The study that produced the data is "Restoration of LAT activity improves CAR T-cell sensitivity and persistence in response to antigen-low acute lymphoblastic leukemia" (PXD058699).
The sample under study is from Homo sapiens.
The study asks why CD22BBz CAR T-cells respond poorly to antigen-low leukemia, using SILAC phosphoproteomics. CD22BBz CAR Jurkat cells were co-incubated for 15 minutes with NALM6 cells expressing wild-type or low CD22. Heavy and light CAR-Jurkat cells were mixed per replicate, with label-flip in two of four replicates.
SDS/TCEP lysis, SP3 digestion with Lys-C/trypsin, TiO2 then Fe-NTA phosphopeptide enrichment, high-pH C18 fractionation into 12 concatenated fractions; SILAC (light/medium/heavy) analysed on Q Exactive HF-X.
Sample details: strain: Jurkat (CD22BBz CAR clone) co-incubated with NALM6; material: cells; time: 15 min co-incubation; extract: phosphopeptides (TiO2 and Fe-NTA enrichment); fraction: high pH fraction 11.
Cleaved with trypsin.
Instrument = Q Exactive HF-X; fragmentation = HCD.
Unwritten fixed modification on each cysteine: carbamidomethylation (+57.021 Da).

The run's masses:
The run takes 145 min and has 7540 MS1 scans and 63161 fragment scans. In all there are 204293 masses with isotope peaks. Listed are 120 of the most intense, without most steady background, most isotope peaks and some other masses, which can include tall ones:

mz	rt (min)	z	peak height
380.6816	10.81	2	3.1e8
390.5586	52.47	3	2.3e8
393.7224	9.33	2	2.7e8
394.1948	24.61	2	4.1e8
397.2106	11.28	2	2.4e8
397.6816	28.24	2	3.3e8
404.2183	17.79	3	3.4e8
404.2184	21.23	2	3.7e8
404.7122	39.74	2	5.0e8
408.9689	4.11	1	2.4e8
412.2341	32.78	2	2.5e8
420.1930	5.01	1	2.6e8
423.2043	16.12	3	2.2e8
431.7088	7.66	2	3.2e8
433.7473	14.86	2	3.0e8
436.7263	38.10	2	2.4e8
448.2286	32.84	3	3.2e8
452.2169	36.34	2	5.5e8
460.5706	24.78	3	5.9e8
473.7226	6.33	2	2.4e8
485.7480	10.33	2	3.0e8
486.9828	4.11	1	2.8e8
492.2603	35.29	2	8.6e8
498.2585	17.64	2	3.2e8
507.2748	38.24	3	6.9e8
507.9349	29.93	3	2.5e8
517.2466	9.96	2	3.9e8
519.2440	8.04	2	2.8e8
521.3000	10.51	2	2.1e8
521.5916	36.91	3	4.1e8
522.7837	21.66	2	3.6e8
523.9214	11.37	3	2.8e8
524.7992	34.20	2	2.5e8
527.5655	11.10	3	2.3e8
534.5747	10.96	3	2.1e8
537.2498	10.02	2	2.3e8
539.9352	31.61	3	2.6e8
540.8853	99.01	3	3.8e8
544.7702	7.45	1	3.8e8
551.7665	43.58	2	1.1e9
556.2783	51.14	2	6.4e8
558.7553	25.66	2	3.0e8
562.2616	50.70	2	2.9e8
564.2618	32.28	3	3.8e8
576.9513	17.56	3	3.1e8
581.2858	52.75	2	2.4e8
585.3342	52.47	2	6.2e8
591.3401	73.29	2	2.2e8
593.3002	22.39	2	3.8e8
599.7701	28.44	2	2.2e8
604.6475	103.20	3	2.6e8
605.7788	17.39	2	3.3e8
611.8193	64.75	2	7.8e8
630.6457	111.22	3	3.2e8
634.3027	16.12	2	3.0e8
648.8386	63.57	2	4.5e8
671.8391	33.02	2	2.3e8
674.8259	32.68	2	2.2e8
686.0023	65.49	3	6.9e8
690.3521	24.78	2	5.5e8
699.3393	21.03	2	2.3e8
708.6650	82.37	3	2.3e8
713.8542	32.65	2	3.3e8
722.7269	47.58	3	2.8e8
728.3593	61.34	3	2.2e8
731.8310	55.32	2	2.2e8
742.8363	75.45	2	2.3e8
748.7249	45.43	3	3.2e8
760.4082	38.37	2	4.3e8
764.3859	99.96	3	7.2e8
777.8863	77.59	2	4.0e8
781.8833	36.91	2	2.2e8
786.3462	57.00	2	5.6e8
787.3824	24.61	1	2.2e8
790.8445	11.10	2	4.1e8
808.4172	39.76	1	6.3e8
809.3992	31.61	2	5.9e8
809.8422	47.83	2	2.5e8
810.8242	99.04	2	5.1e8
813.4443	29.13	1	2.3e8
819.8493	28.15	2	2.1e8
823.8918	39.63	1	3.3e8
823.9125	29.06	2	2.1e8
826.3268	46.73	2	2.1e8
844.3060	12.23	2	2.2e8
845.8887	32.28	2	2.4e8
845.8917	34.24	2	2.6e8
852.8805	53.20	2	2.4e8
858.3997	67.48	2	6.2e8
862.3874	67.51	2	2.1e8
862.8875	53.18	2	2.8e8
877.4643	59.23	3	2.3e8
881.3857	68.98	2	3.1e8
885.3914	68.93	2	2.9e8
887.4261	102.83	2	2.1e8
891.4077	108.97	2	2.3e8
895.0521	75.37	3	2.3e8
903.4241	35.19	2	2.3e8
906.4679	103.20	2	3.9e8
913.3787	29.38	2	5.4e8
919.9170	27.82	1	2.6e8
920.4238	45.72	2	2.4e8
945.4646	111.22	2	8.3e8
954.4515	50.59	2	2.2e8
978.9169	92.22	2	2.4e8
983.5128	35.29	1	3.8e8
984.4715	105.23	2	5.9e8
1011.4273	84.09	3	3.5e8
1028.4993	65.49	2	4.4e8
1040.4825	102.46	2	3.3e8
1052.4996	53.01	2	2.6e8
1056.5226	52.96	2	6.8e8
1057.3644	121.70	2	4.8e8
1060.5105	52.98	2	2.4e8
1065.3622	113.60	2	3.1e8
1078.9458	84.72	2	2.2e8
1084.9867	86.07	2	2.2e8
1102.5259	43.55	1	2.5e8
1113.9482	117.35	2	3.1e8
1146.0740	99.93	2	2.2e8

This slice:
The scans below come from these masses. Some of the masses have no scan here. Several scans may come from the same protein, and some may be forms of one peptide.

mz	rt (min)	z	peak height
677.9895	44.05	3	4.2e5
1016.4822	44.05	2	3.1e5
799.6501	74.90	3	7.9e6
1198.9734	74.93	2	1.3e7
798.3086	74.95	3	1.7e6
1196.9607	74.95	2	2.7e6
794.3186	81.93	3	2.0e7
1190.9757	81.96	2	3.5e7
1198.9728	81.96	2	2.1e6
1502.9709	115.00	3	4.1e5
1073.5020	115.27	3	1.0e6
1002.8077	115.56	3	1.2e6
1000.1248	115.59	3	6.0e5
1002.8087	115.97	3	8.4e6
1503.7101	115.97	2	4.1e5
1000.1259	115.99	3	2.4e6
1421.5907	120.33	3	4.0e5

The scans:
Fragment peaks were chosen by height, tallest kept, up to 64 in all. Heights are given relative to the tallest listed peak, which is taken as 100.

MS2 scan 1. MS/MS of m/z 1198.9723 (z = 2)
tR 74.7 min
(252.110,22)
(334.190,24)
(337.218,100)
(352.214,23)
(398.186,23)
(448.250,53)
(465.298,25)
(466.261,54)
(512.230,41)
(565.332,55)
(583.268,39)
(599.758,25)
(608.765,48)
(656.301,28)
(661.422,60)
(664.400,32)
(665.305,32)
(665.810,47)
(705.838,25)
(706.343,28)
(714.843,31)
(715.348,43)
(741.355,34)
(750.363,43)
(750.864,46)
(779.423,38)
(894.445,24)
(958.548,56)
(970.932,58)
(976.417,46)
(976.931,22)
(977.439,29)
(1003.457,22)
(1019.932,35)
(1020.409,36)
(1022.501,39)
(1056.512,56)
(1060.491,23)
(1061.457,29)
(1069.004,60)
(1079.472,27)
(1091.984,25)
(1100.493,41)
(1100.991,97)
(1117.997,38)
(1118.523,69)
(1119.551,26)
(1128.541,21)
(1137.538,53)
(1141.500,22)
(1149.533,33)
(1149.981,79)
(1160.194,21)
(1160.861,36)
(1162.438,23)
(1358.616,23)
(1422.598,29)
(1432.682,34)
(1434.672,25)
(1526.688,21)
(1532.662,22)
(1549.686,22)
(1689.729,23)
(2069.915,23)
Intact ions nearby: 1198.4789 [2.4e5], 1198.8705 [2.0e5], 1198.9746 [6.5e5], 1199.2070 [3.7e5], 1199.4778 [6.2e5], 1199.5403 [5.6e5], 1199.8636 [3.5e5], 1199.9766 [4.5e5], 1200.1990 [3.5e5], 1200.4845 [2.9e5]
Matches:
* LM(+15.99)HNAS(+79.97)DS(+79.97)EVDQDDVVEWK(+4.03)	0.99
Source protein: Activity-dependent neuroprotector homeobox protein (ADNP, Q9H2P0)
Fragment annotation: b3-CH4SO = 334.19; y2 = 337.22; b3 = 398.19; y3-H2O = 448.25; y3 = 466.26; b4 = 512.23; y4 = 565.33; b5 = 583.27; y5 = 664.40; y6 = 779.42; y7 = 894.45; y17-H3PO4²⁺ = 1019.93; y8 = 1022.50; y9 = 1137.54; parent-H3PO4²⁺ = 1149.98; b10-H3PO4 = 1162.44; y12-H3PO4 = 1434.67; y12 = 1532.66; y13-H3PO4 = 1549.69

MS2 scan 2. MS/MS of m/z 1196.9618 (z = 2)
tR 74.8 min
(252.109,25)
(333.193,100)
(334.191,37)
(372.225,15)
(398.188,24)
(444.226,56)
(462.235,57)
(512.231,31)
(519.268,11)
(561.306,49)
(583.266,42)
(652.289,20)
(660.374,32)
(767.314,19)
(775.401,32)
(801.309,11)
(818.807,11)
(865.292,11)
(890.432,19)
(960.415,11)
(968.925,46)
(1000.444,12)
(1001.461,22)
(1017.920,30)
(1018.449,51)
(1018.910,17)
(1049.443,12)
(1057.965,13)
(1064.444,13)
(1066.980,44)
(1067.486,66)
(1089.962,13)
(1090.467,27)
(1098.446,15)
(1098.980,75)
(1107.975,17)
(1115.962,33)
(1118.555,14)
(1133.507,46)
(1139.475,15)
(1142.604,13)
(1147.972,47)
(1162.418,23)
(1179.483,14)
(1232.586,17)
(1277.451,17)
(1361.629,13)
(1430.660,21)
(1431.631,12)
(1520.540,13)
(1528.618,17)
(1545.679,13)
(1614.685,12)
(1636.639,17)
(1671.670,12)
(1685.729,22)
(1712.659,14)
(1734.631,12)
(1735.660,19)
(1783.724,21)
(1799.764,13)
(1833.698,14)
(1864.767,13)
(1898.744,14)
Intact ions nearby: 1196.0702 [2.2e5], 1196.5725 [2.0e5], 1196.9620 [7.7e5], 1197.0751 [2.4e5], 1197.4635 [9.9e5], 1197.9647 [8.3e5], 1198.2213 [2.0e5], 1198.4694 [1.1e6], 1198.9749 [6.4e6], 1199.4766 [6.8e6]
Against scan 1, the neutral mass is about 4.02 Da lighter. Recurring here: that scan's b3, b4 and b5. Moved by the same mass: that scan's y2 to 333.19, y3 to 462.24, y4 to 561.31, y5 to 660.37, y6 to 775.40.
Matches:
* LM(+15.99)HNAS(+79.97)DS(+79.97)EVDQDDVVEWK	0.99
Source protein: Activity-dependent neuroprotector homeobox protein (ADNP, Q9H2P0)
Fragment annotation: int HN = 252.11; y2 = 333.19; b3-CH4SO = 334.19; b3 = 398.19; y3-H2O = 444.23; y3 = 462.24; b4 = 512.23; b5-CH4SO = 519.27; y4 = 561.31; b5 = 583.27; b6-H3PO4 = 652.29; y5 = 660.37; b7-H3PO4 = 767.31; y6 = 775.40; b7 = 865.29; y7 = 890.43; y8-NH3 = 1001.46; y17-H3PO4²⁺ = 1017.92; y9 = 1133.51; parent-H3PO4²⁺ = 1147.97; b10-H3PO4 = 1162.42; y10 = 1232.59; b11-H3PO4 = 1277.45; y11 = 1361.63; y12-H3PO4 = 1430.66; b13-H3PO4 = 1520.54; y12 = 1528.62; y13-H3PO4 = 1545.68; y14-H3PO4 = 1712.66; b15-H3PO4 = 1734.63; y15-H3PO4 = 1783.72; b16-H3PO4 = 1833.70

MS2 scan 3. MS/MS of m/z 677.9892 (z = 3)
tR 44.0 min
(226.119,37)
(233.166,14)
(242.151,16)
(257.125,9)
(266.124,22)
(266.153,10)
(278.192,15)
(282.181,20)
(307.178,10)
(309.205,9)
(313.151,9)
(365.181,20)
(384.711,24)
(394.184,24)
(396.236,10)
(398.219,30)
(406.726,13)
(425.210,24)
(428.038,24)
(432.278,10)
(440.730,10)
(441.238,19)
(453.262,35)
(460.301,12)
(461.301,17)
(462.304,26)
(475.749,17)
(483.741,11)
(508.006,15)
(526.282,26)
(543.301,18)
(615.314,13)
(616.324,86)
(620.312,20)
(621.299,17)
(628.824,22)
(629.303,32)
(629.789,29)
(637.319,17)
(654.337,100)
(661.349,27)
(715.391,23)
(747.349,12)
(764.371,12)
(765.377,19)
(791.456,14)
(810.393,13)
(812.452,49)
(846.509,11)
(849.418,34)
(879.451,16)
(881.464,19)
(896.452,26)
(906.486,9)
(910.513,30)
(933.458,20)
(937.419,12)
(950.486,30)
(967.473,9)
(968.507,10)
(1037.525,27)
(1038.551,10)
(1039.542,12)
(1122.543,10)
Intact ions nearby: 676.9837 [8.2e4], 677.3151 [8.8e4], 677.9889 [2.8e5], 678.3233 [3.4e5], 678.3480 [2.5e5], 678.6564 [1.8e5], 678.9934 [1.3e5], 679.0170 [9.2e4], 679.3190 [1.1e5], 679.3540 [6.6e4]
Matches:
* FIHQQPQSSS(+79.97)PVYGSSAK(+4.03)	0.85
* FIHQQPQSS(+79.97)SPVYGSSAK(+4.03)	0.10
Localization is not certain.
Source protein: Paxillin (PXN, P49023)
Fragment annotation, taking the likeliest candidate: a2 = 233.17; y3 = 309.21; int PQS = 313.15; int HQQ = 394.18; y4 = 396.24; b3 = 398.22; y8²⁺ = 406.73; y9-H3PO4²⁺ = 441.24; y5 = 453.26; b8²⁺ = 483.74; b4 = 526.28; y6 = 616.32; b5-NH3 = 637.32; b5 = 654.34; y7 = 715.39; y8 = 812.45; b7 = 879.45; y9-H3PO4 = 881.46; y10-H3PO4 = 968.51; b10-H3PO4 = 1122.54

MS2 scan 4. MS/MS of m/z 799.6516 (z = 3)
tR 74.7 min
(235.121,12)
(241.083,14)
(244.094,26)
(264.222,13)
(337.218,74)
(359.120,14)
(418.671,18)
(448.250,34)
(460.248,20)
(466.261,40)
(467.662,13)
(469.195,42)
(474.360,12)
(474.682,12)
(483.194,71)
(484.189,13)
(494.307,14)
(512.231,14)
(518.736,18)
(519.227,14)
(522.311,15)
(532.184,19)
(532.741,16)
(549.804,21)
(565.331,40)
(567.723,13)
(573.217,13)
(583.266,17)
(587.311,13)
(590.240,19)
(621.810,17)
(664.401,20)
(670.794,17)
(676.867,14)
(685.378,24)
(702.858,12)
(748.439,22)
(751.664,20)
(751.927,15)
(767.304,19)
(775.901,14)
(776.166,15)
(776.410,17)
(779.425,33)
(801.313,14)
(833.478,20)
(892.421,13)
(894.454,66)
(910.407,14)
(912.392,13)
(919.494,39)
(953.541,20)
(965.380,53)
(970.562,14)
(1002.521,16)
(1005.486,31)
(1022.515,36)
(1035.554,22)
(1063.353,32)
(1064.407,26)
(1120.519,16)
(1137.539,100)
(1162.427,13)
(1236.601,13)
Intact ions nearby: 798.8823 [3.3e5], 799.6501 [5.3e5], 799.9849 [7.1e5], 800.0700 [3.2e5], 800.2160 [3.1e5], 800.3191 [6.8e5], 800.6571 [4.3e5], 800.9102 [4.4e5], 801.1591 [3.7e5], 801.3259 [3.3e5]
The same neutral mass as scan 1, in a different charge state and at about the same time. Shared peaks include that scan's y2, y3, y4, y5, y6, y7, y8 and y9.
Matches:
* LM(+15.99)HNAS(+79.97)DS(+79.97)EVDQDDVVEWK(+4.03)	0.99
Source protein: Activity-dependent neuroprotector homeobox protein (ADNP, Q9H2P0)
Fragment annotation: int DQ = 244.09; y2 = 337.22; int DQD = 359.12; y3-H2O = 448.25; y3 = 466.26; b8-H3PO4²⁺ = 467.66; b4 = 512.23; b9-H3PO4²⁺ = 532.18; y4 = 565.33; b5 = 583.27; y5 = 664.40; b7-H3PO4 = 767.30; y6 = 779.43; y7 = 894.45; y8-NH3 = 1005.49; y8 = 1022.52; b9-H3PO4 = 1063.35; y9-NH3 = 1120.52; y9 = 1137.54; b10-H3PO4 = 1162.43; y10 = 1236.60

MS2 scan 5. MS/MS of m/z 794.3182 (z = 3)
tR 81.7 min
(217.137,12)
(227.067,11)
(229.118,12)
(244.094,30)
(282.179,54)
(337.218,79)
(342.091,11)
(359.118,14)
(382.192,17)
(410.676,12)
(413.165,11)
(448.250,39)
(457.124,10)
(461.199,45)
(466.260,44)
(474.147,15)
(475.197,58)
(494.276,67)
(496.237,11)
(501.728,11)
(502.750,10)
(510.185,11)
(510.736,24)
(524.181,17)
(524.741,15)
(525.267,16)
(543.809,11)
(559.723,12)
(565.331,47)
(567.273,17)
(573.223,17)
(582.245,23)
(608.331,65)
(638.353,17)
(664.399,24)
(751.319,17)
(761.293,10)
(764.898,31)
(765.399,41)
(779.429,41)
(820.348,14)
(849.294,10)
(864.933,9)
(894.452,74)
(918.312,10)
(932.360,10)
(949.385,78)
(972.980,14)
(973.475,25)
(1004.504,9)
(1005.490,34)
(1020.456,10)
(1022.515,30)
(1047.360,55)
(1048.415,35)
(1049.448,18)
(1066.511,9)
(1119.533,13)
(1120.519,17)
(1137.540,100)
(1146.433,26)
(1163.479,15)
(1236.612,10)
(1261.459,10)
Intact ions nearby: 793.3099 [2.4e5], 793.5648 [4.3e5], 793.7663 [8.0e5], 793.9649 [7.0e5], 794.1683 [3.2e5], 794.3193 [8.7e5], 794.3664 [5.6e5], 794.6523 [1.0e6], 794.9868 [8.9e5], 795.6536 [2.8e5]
Against scan 1, the neutral mass is about 16.00 Da lighter. Recurring here: scan 1's y2, y3, y4, y5, y6, y7, y8 and y9. Moved by the same mass: that scan's b3 to 382.19, b4 to 496.24, b5 to 567.27.
Matches:
* LMHNAS(+79.97)DS(+79.97)EVDQDDVVEWK(+4.03)	0.99
Source protein: Activity-dependent neuroprotector homeobox protein (ADNP, Q9H2P0)
Fragment annotation: a2 = 217.14; int EV = 229.12; int DQ = 244.09; y2 = 337.22; int DQD = 359.12; b3 = 382.19; y3-H2O = 448.25; y3 = 466.26; int DQDD = 474.15; b4 = 496.24; y8-H2O²⁺ = 502.75; b9-H3PO4²⁺ = 524.18; y4 = 565.33; b5 = 567.27; y5 = 664.40; b7-H3PO4 = 751.32; y6 = 779.43; b7 = 849.29; y7 = 894.45; b8-H3PO4 = 918.31; y8-H2O = 1004.50; y8-NH3 = 1005.49; y8 = 1022.52; b9-H3PO4 = 1047.36; y9-H2O = 1119.53; y9-NH3 = 1120.52; y9 = 1137.54; b10-H3PO4 = 1146.43; y10 = 1236.61; b11-H3PO4 = 1261.46

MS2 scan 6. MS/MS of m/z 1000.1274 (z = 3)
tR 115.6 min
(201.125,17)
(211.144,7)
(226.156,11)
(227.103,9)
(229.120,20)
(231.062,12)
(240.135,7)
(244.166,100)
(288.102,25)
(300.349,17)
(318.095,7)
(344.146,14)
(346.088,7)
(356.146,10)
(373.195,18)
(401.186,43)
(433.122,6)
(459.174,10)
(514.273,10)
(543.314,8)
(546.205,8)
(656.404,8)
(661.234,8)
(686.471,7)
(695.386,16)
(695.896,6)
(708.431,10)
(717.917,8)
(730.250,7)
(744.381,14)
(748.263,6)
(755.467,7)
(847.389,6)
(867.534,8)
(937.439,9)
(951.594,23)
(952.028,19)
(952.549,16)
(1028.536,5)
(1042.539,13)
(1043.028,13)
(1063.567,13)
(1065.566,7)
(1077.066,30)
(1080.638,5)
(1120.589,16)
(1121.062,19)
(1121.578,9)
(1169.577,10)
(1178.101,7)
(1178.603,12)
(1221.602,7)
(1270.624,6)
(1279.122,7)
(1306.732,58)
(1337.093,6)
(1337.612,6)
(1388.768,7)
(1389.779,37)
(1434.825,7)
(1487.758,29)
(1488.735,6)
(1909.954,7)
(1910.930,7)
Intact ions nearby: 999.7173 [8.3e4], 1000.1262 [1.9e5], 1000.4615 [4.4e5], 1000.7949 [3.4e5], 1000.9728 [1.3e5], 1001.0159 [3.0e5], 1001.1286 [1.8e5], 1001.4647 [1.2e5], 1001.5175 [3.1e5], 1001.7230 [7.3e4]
Matches:
* LDDDSDSPS(+79.97)FFEEKPEEPVVLALDPK	0.98
Source protein: Activity-dependent neuroprotector homeobox protein (ADNP, Q9H2P0)
Fragment annotation: a2 = 201.13; y2-H2O = 226.16; int PE = 227.10; b2 = 229.12; int DD = 231.06; y2 = 244.17; int DDS = 318.10; b3 = 344.15; int DDD = 346.09; int PEE = 356.15; int DDDS = 433.12; b4 = 459.17; y5 = 543.31; b5 = 546.21; y6 = 656.40; b6 = 661.23; y13²⁺ = 717.92; b7-H2O = 730.25; b7 = 748.26; y7 = 755.47; y9 = 951.59; y18-H3PO4²⁺ = 1028.54; y19-H3PO4²⁺ = 1077.07; y10 = 1080.64; y20-H3PO4²⁺ = 1120.59; y20²⁺ = 1169.58; y21-H3PO4²⁺ = 1178.10; y21-H3PO4²⁺ iso1 = 1178.60; y22-H3PO4²⁺ = 1221.60; y23-H3PO4²⁺ = 1279.12; y12 = 1306.73; y13 = 1434.83

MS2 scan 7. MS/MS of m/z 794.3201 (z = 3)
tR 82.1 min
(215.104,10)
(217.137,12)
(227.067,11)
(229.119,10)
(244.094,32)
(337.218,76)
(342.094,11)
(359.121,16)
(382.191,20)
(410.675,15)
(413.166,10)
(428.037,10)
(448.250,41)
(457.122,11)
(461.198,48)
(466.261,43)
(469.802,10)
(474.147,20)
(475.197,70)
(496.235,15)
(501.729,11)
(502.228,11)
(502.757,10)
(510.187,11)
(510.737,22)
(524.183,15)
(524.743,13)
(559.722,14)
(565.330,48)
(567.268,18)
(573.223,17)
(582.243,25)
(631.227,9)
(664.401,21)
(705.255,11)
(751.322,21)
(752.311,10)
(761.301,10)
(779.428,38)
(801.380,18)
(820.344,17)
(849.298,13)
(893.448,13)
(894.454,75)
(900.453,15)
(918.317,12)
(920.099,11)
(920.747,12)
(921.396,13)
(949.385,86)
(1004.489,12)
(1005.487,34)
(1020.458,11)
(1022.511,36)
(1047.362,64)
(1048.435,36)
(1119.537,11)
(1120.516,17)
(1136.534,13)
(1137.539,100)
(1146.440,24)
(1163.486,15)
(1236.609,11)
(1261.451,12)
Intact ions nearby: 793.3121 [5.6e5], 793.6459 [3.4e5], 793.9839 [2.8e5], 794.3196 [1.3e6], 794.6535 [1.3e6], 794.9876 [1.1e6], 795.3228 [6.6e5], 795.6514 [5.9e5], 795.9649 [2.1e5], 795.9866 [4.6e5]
Same precursor as scan 5 and at about the same time. Recurring here: that scan's y3, y4, y5, y6, y7, y8, y9 and y10.
Matches:
* LMHNAS(+79.97)DS(+79.97)EVDQDDVVEWK(+4.03)	0.99
Source protein: Activity-dependent neuroprotector homeobox protein (ADNP, Q9H2P0)
Fragment annotation: int VD = 215.10; a2 = 217.14; int EV = 229.12; int DQ = 244.09; y2 = 337.22; int DQD = 359.12; b3 = 382.19; y3-H2O = 448.25; y3 = 466.26; int DQDD = 474.15; b4 = 496.24; y8-H2O²⁺ = 502.76; b9-H3PO4²⁺ = 524.18; y4 = 565.33; b5 = 567.27; b11-H3PO4²⁺ = 631.23; y5 = 664.40; b7-H3PO4 = 751.32; y6 = 779.43; b7 = 849.30; y7 = 894.45; b8-H3PO4 = 918.32; y8-NH3 = 1005.49; y8 = 1022.51; b9-H3PO4 = 1047.36; y9-H2O = 1119.54; y9-NH3 = 1120.52; y9 = 1137.54; b10-H3PO4 = 1146.44; y10 = 1236.61; b11-H3PO4 = 1261.45

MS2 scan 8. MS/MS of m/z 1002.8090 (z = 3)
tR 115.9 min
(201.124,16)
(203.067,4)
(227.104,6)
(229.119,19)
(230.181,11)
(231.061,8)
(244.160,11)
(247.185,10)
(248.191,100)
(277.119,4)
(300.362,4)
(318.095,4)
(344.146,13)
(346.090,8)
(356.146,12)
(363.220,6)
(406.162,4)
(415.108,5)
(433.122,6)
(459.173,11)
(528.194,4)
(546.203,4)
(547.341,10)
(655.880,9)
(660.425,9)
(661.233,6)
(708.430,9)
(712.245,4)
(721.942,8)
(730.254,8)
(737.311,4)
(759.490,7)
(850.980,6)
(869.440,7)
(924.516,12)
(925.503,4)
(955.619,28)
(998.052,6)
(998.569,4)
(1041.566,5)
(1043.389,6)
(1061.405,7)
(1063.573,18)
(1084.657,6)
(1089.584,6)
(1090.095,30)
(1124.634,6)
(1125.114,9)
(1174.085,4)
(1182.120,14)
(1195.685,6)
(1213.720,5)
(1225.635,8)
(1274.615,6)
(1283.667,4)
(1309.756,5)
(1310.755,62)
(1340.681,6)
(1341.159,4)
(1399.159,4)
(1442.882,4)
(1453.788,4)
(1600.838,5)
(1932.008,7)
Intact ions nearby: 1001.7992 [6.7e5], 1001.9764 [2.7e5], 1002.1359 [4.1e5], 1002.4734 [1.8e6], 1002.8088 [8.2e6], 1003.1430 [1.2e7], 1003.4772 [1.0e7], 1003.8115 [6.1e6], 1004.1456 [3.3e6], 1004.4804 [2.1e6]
Against scan 6, this peptide measures about 8.04 Da heavier. The peaks in common include scan 6's b2, b3, b4, b5 and b6. Moved by the same mass, divided by the ion's charge: scan 6's y13 to 1442.88, y13²⁺ to 721.94.
Matches:
* LDDDSDS(+79.97)PSFFEEK(+4.03)PEEPVVLALDPK(+4.03)	0.99
Source protein: Activity-dependent neuroprotector homeobox protein (ADNP, Q9H2P0)
Fragment annotation: a2 = 201.12; int DS = 203.07; int PE = 227.10; b2 = 229.12; y2-H2O = 230.18; int DD = 231.06; y2 = 248.19; int FE = 277.12; int DDS = 318.10; b3 = 344.15; int DDD = 346.09; int PEE = 356.15; y3 = 363.22; int FEE = 406.16; int DDDS = 433.12; b4 = 459.17; b5-H2O = 528.19; b5 = 546.20; y5 = 547.34; y12²⁺ = 655.88; y6 = 660.43; b6 = 661.23; y13²⁺ = 721.94; b7-H3PO4 = 730.25; int PSFFEE = 737.31; y7 = 759.49; y15²⁺ = 850.98; y16²⁺ = 924.52; y9 = 955.62; y17²⁺ = 998.05; y18²⁺ = 1041.57; b10-H3PO4 = 1061.41; y10 = 1084.66; y19²⁺ = 1090.10; y21-H3PO4²⁺ = 1182.12; y11-H2O = 1195.69; y22-H3PO4²⁺ = 1225.64; y22²⁺ = 1274.62; y12 = 1310.76; y13 = 1442.88

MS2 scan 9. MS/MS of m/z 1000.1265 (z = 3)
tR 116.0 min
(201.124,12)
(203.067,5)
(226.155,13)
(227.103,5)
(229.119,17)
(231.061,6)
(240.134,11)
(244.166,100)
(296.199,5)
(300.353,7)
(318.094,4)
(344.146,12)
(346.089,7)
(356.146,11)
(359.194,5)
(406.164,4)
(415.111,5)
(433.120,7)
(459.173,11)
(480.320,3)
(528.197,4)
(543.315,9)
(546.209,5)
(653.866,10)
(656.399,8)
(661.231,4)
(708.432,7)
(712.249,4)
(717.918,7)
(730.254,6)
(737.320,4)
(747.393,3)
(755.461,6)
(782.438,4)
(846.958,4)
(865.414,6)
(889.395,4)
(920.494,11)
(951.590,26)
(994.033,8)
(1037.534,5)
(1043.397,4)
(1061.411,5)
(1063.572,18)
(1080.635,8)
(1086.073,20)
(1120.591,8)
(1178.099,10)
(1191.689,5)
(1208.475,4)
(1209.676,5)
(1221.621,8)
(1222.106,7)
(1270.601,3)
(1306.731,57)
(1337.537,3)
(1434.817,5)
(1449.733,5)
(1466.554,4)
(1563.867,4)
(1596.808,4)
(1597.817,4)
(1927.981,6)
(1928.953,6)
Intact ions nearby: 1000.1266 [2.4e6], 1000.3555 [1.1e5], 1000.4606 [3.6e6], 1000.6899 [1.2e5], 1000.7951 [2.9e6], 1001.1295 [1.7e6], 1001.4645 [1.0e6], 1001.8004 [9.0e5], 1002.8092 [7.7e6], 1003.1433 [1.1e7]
Same precursor as scan 6 and at about the same time. A modification may sit on another residue here, which would move the fragments between the two sites. Recurring here: scan 6's y5, y6, y7, y9, y10, y12, y13 and y13²⁺.
Matches:
* LDDDSDS(+79.97)PSFFEEKPEEPVVLALDPK	0.99
Source protein: Activity-dependent neuroprotector homeobox protein (ADNP, Q9H2P0)
Fragment annotation: a2 = 201.12; int DS = 203.07; y2-H2O = 226.16; int PE = 227.10; b2 = 229.12; int DD = 231.06; y2 = 244.17; int PVV = 296.20; int DDS = 318.09; b3 = 344.15; int DDD = 346.09; int PEE = 356.15; y3 = 359.19; int FEE = 406.16; int DDDS = 433.12; b4 = 459.17; int PVVLA = 480.32; b5-H2O = 528.20; y5 = 543.32; b5 = 546.21; y12²⁺ = 653.87; y6 = 656.40; b6 = 661.23; y13²⁺ = 717.92; b7-H3PO4 = 730.25; int PSFFEE = 737.32; y7 = 755.46; y14²⁺ = 782.44; y15²⁺ = 846.96; y16²⁺ = 920.49; y9 = 951.59; y17²⁺ = 994.03; y18²⁺ = 1037.53; b10-H3PO4 = 1061.41; y10 = 1080.64; y19²⁺ = 1086.07; y20-H3PO4²⁺ = 1120.59; y21-H3PO4²⁺ = 1178.10; b11-H3PO4 = 1208.48; y11 = 1209.68; y22-H3PO4²⁺ = 1221.62; y22²⁺ = 1270.60; y12 = 1306.73; y13 = 1434.82; b13-H3PO4 = 1466.55; y14 = 1563.87

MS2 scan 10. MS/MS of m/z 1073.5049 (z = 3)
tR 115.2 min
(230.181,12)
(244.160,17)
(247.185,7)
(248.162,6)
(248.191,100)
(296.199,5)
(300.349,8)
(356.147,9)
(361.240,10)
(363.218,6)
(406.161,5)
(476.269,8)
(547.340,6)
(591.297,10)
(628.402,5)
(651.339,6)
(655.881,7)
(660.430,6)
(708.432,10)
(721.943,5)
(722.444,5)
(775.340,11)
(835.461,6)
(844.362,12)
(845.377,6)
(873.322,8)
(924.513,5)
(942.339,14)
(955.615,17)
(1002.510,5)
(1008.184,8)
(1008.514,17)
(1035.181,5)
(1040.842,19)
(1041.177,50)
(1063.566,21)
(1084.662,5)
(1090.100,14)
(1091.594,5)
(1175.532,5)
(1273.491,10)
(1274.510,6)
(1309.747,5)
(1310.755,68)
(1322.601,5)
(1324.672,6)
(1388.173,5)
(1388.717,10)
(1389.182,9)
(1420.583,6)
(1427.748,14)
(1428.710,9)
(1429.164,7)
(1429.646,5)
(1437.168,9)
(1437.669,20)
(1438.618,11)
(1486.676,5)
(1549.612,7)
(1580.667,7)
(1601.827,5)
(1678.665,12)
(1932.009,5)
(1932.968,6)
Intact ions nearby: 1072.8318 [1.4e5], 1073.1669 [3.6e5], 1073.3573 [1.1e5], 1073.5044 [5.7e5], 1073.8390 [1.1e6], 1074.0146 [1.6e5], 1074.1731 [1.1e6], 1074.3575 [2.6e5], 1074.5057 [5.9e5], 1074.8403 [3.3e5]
Relative to scan 8, this peptide measures about 212.09 Da heavier. The peaks in common include that scan's y6, y9, y10, y12, y12²⁺, y13²⁺, y16²⁺ and y19²⁺. Moved by the same mass: scan 8's b6 to 873.32 (b7 here).
Matches:
* K(+4.03)LDDDS(+79.97)DS(+79.97)PSFFEEK(+4.03)PEEPVVLALDPK(+4.03)	0.99
Source protein: Activity-dependent neuroprotector homeobox protein (ADNP, Q9H2P0)
Fragment annotation: y2-H2O = 230.18; y2 = 248.19; int PVV = 296.20; int PEE = 356.15; b3 = 361.24; y3 = 363.22; int FEE = 406.16; b4 = 476.27; y5 = 547.34; b5 = 591.30; int PEEPVV = 651.34; y12²⁺ = 655.88; y6 = 660.43; y13²⁺ = 721.94; y13²⁺ iso1 = 722.44; b7-H3PO4 = 775.34; b7 = 873.32; y16²⁺ = 924.51; b8-H3PO4 = 942.34; y9 = 955.62; parent-H3PO4³⁺ = 1040.84; parent-H3PO4³⁺ iso1 = 1041.18; y10 = 1084.66; y19²⁺ = 1090.10; b11-H3PO4 = 1273.49; y12 = 1310.76; b12-H3PO4 = 1420.58; y24²⁺ = 1429.65; b25-H3PO4²⁺ = 1437.17; b25-H3PO4²⁺ iso1 = 1437.67; b13-H3PO4 = 1549.61; b14-H3PO4 = 1678.67

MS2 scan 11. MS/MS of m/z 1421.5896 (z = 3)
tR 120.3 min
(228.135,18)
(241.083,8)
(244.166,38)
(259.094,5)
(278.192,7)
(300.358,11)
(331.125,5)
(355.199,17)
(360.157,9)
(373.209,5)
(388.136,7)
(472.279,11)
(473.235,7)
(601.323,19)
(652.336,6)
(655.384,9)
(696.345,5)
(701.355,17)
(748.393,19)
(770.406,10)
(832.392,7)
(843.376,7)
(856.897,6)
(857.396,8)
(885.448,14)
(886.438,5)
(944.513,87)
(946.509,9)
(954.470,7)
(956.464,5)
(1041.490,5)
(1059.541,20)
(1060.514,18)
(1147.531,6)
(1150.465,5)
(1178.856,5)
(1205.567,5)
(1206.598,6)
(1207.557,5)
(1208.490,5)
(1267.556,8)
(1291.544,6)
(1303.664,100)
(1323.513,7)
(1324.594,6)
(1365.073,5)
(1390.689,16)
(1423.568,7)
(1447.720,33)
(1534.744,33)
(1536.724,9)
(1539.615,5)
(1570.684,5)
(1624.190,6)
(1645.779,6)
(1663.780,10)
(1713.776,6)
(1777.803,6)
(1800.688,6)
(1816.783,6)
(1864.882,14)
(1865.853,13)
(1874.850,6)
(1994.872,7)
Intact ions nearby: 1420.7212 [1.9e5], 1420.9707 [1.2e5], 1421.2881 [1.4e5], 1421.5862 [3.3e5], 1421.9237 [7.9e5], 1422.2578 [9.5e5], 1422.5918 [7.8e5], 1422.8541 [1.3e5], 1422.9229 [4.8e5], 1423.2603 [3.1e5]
Matches:
* LNLGKEDDS(+79.97)SS(+79.97)DSFENLEEESNESGSPFDPVFEVEPK	0.55
* LNLGKEDDSS(+79.97)S(+79.97)DSFENLEEESNESGSPFDPVFEVEPK	0.25
* LNLGKEDDS(+79.97)S(+79.97)SDSFENLEEESNESGSPFDPVFEVEPK	0.05
* LNLGKEDDS(+79.97)SSDS(+79.97)FENLEEESNESGSPFDPVFEVEPK	0.05
Localization is not certain.
Source protein: Activity-dependent neuroprotector homeobox protein (ADNP, Q9H2P0)
Fragment annotation, taking the likeliest candidate: b2 = 228.14; int EE-H2O = 241.08; y2 = 244.17; int EE = 259.09; int ESN = 331.13; y3-H2O = 355.20; int PFD = 360.16; y3 = 373.21; int EEE = 388.14; y4 = 472.28; y5 = 601.32; y11²⁺ = 652.34; b6 = 655.38; int PVFEVE = 701.36; y6 = 748.39; b7 = 770.41; y15²⁺ = 832.39; b8 = 885.45; y8 = 944.51; b9-H3PO4 = 954.47; b10-H3PO4 = 1041.49; y9 = 1059.54; y10 = 1206.60; b11-H3PO4 = 1208.49; y11 = 1303.66; b12-H3PO4 = 1323.51; y12 = 1390.69; y13 = 1447.72; y14 = 1534.74; y15-H2O = 1645.78; y15 = 1663.78; b16-H3PO4 = 1800.69; y17 = 1864.88

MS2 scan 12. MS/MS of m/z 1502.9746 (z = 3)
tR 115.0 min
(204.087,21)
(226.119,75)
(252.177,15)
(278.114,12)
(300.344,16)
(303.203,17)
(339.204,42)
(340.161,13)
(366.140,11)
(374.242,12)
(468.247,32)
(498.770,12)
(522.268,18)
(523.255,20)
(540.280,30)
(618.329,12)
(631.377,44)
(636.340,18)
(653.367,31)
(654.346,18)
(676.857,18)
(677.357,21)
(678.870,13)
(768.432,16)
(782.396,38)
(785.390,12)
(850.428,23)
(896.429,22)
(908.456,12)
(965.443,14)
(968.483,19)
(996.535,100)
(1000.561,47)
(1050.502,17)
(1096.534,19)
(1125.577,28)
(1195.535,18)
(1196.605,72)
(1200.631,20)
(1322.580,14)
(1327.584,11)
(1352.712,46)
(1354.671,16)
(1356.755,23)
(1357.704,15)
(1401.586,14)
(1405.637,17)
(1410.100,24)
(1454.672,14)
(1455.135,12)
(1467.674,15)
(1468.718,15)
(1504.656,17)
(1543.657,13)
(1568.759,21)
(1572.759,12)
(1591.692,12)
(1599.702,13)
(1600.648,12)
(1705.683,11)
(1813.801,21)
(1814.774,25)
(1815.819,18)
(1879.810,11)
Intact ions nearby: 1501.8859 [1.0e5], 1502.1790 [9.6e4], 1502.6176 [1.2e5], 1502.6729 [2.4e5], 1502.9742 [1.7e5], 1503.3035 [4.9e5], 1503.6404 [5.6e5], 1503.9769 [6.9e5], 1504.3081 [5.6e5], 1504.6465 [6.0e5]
Matches:
* LSNPQIEWQNS(+79.97)TIDS(+79.97)EDGEQFDNMTDGVAEPMHGSLAGVK	0.50
* LSNPQIEWQNST(+79.97)IDS(+79.97)EDGEQFDNMTDGVAEPMHGSLAGVK	0.20
* LSNPQIEWQNS(+79.97)T(+79.97)IDSEDGEQFDNMTDGVAEPMHGSLAGVK	0.15
Localization is not certain.
Source protein: Activity-dependent neuroprotector homeobox protein (ADNP, Q9H2P0)
Fragment annotation, taking the likeliest candidate: int PQ = 226.12; y3 = 303.20; int PQI = 339.20; int NPQ = 340.16; y4 = 374.24; int PQIE = 468.25; y10²⁺ = 498.77; b5-H2O = 522.27; b5-NH3 = 523.26; b5 = 540.28; y7 = 631.38; b6-NH3 = 636.34; b6 = 653.37; y14²⁺ = 676.86; y14²⁺ iso1 = 677.36; y8 = 768.43; b7 = 782.40; b8 = 968.48; y10 = 996.54; b9 = 1096.53; y11 = 1125.58; y23²⁺ = 1195.54; y12 = 1196.61; y14 = 1352.71; y16 = 1568.76; b13 = 1591.69

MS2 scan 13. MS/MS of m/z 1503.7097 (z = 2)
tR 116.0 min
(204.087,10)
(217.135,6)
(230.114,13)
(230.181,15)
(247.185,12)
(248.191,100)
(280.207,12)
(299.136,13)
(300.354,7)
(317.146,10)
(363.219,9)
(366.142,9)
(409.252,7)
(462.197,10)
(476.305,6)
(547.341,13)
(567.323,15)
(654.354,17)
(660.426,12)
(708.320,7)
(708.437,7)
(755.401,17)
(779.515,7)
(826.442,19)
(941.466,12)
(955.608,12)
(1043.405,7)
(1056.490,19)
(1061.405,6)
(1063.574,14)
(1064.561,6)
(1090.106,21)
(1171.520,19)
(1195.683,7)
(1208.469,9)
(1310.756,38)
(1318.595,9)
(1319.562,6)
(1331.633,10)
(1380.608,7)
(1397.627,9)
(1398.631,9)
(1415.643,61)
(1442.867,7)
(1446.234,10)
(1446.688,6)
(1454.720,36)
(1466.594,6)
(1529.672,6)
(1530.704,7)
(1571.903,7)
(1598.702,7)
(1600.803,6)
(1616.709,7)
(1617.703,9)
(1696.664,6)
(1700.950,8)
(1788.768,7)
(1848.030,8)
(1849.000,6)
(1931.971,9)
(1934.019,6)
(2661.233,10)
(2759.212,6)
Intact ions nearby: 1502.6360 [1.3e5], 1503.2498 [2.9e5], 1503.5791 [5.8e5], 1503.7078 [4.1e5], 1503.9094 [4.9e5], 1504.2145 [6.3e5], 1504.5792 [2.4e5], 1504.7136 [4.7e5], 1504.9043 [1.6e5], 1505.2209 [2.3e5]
The same neutral mass as scan 8, at another charge and at about the same time. The peaks in common include that scan's y2, y3, y5, y6, y9, y12, y13 and y19²⁺.
Matches:
* LDDDSDS(+79.97)PSFFEEK(+4.03)PEEPVVLALDPK(+4.03)	0.55
* LDDDS(+79.97)DSPSFFEEK(+4.03)PEEPVVLALDPK(+4.03)	0.30
* something else	0.15
Localization is not certain.
Source protein: Activity-dependent neuroprotector homeobox protein (ADNP, Q9H2P0)
Fragment annotation, taking the likeliest candidate: y2-H2O = 230.18; y2 = 248.19; y3 = 363.22; y4 = 476.31; y5 = 547.34; y6 = 660.43; y9 = 955.61; b10-H3PO4 = 1061.41; y19²⁺ = 1090.11; y11-H2O = 1195.68; b11-H3PO4 = 1208.47; y12 = 1310.76; y13 = 1442.87; parent-H3PO4²⁺ = 1454.72; y14 = 1571.90; b14-H3PO4 = 1598.70; b14 = 1696.66; y15 = 1700.95; y16 = 1848.03; b24-H3PO4 = 2661.23; b24 = 2759.21

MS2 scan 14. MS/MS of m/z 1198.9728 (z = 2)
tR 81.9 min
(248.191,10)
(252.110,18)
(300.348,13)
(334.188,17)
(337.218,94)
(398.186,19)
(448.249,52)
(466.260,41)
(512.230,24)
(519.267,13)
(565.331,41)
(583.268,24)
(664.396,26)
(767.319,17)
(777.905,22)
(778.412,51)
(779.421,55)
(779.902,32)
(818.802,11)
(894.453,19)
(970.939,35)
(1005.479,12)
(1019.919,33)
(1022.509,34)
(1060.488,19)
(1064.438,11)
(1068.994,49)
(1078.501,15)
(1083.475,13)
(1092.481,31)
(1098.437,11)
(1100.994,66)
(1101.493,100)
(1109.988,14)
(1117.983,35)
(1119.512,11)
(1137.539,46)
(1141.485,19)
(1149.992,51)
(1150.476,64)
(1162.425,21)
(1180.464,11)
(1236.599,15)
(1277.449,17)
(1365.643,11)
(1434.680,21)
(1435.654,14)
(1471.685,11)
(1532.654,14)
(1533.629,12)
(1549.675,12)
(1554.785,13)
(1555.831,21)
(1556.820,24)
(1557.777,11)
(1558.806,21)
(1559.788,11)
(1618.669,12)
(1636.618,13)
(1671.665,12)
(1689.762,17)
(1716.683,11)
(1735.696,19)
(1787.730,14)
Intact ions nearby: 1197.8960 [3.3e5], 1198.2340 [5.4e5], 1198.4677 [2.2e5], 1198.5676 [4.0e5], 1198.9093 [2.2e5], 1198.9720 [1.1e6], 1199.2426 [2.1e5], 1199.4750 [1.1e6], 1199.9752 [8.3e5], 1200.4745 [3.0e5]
The same precursor as scan 1, but 7 min later. The peaks in common include scan 1's y3, y4, y5, y6, y7, y8, y9 and y12.
Matches:
* LM(+15.99)HNAS(+79.97)DS(+79.97)EVDQDDVVEWK(+4.03)	0.99
Source protein: Activity-dependent neuroprotector homeobox protein (ADNP, Q9H2P0)
Fragment annotation: int HN = 252.11; b3-CH4SO = 334.19; y2 = 337.22; b3 = 398.19; y3-H2O = 448.25; y3 = 466.26; b4 = 512.23; b5-CH4SO = 519.27; y4 = 565.33; b5 = 583.27; y5 = 664.40; b7-H3PO4 = 767.32; y6 = 779.42; y7 = 894.45; y8-NH3 = 1005.48; y17-H3PO4²⁺ = 1019.92; y8 = 1022.51; y9-H2O = 1119.51; y9 = 1137.54; parent-H3PO4²⁺ = 1149.99; b10-H3PO4 = 1162.43; y10 = 1236.60; b11-H3PO4 = 1277.45; y11 = 1365.64; y12-H3PO4 = 1434.68; y12 = 1532.65; y14-H3PO4 = 1716.68; y15-H3PO4 = 1787.73

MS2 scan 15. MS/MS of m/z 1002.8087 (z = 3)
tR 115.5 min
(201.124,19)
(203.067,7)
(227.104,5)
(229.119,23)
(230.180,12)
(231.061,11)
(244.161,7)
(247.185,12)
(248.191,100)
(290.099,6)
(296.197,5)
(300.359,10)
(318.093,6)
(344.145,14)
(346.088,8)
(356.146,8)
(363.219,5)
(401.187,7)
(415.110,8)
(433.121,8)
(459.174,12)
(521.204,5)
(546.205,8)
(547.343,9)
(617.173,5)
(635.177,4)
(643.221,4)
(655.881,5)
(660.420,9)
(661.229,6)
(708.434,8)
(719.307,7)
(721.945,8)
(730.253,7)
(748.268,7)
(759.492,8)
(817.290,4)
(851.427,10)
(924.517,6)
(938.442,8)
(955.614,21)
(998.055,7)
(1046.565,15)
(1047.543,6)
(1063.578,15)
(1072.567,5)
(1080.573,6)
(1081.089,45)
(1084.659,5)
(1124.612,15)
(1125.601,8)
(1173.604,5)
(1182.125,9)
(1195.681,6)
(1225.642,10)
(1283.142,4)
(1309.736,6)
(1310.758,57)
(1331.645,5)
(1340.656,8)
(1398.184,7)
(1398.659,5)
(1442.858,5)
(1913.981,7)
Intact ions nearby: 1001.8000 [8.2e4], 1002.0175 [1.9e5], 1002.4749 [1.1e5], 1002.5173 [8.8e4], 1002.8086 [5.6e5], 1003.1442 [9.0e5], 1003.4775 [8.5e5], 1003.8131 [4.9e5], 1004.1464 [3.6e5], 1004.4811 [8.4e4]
Same precursor as scan 8 and at about the same time. A modification may sit on another residue here, which would move the fragments between the two sites. The peaks in common include scan 8's y9, y10, y12, y12²⁺, y13, y13²⁺, y16²⁺ and y17²⁺.
Matches:
* LDDDSDSPS(+79.97)FFEEK(+4.03)PEEPVVLALDPK(+4.03)	0.95
Source protein: Activity-dependent neuroprotector homeobox protein (ADNP, Q9H2P0)
Fragment annotation: a2 = 201.12; int DS = 203.07; int PE = 227.10; b2 = 229.12; y2-H2O = 230.18; int DD = 231.06; y2 = 248.19; int SDS = 290.10; int PVV = 296.20; int DDS = 318.09; b3 = 344.15; int DDD = 346.09; int PEE = 356.15; y3 = 363.22; int DDDS = 433.12; b4 = 459.17; b5 = 546.21; y5 = 547.34; b6-H2O = 643.22; y12²⁺ = 655.88; y6 = 660.42; b6 = 661.23; y13²⁺ = 721.95; b7-H2O = 730.25; b7 = 748.27; y7 = 759.49; y16²⁺ = 924.52; y9 = 955.61; y17²⁺ = 998.06; y19-H3PO4²⁺ = 1081.09; y10 = 1084.66; y20-H3PO4²⁺ = 1124.61; y20²⁺ = 1173.60; y21-H3PO4²⁺ = 1182.13; y11-H2O = 1195.68; y22-H3PO4²⁺ = 1225.64; y23-H3PO4²⁺ = 1283.14; y12 = 1310.76; y24-H3PO4²⁺ = 1340.66; y25-H3PO4²⁺ = 1398.18; y13 = 1442.86

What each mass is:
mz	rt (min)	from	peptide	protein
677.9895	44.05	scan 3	FIHQQPQSSS(+79.97)PVYGSSAK(+4.03) (site uncertain)	PXN
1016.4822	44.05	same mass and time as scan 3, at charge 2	FIHQQPQSSS(+79.97)PVYGSSAK(+4.03) (site uncertain)	PXN
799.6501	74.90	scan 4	LM(+15.99)HNAS(+79.97)DS(+79.97)EVDQDDVVEWK(+4.03)	ADNP
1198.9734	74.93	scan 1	LM(+15.99)HNAS(+79.97)DS(+79.97)EVDQDDVVEWK(+4.03)	ADNP
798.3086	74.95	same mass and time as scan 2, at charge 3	LM(+15.99)HNAS(+79.97)DS(+79.97)EVDQDDVVEWK	ADNP
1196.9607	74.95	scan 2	LM(+15.99)HNAS(+79.97)DS(+79.97)EVDQDDVVEWK	ADNP
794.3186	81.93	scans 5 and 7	LMHNAS(+79.97)DS(+79.97)EVDQDDVVEWK(+4.03)	ADNP
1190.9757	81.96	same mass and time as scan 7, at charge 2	LMHNAS(+79.97)DS(+79.97)EVDQDDVVEWK(+4.03)	ADNP
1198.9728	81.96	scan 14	LM(+15.99)HNAS(+79.97)DS(+79.97)EVDQDDVVEWK(+4.03)	ADNP
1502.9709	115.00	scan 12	LSNPQIEWQNS(+79.97)TIDS(+79.97)EDGEQFDNMTDGVAEPMHGSLAGVK (site uncertain)	ADNP
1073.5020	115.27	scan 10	K(+4.03)LDDDS(+79.97)DS(+79.97)PSFFEEK(+4.03)PEEPVVLALDPK(+4.03)	ADNP
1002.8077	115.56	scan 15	LDDDSDSPS(+79.97)FFEEK(+4.03)PEEPVVLALDPK(+4.03)	ADNP
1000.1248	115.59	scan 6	LDDDSDSPS(+79.97)FFEEKPEEPVVLALDPK	ADNP
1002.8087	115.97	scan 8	LDDDSDS(+79.97)PSFFEEK(+4.03)PEEPVVLALDPK(+4.03)	ADNP
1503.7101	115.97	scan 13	LDDDSDS(+79.97)PSFFEEK(+4.03)PEEPVVLALDPK(+4.03) (site uncertain)	ADNP
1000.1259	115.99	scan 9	LDDDSDS(+79.97)PSFFEEKPEEPVVLALDPK	ADNP
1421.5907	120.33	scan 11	LNLGKEDDS(+79.97)SS(+79.97)DSFENLEEESNESGSPFDPVFEVEPK (site uncertain)	ADNP

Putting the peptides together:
- Scans 1, 2, 4, 5, 6, 7, 8, 9, 10, 11, 12, 13, 14 and 15: 5 peptides of Activity-dependent neuroprotector homeobox protein (ADNP, Q9H2P0). These scans cover residues 731-757, 866-902, 948-966 and 1057-1096 of its 1102 residues.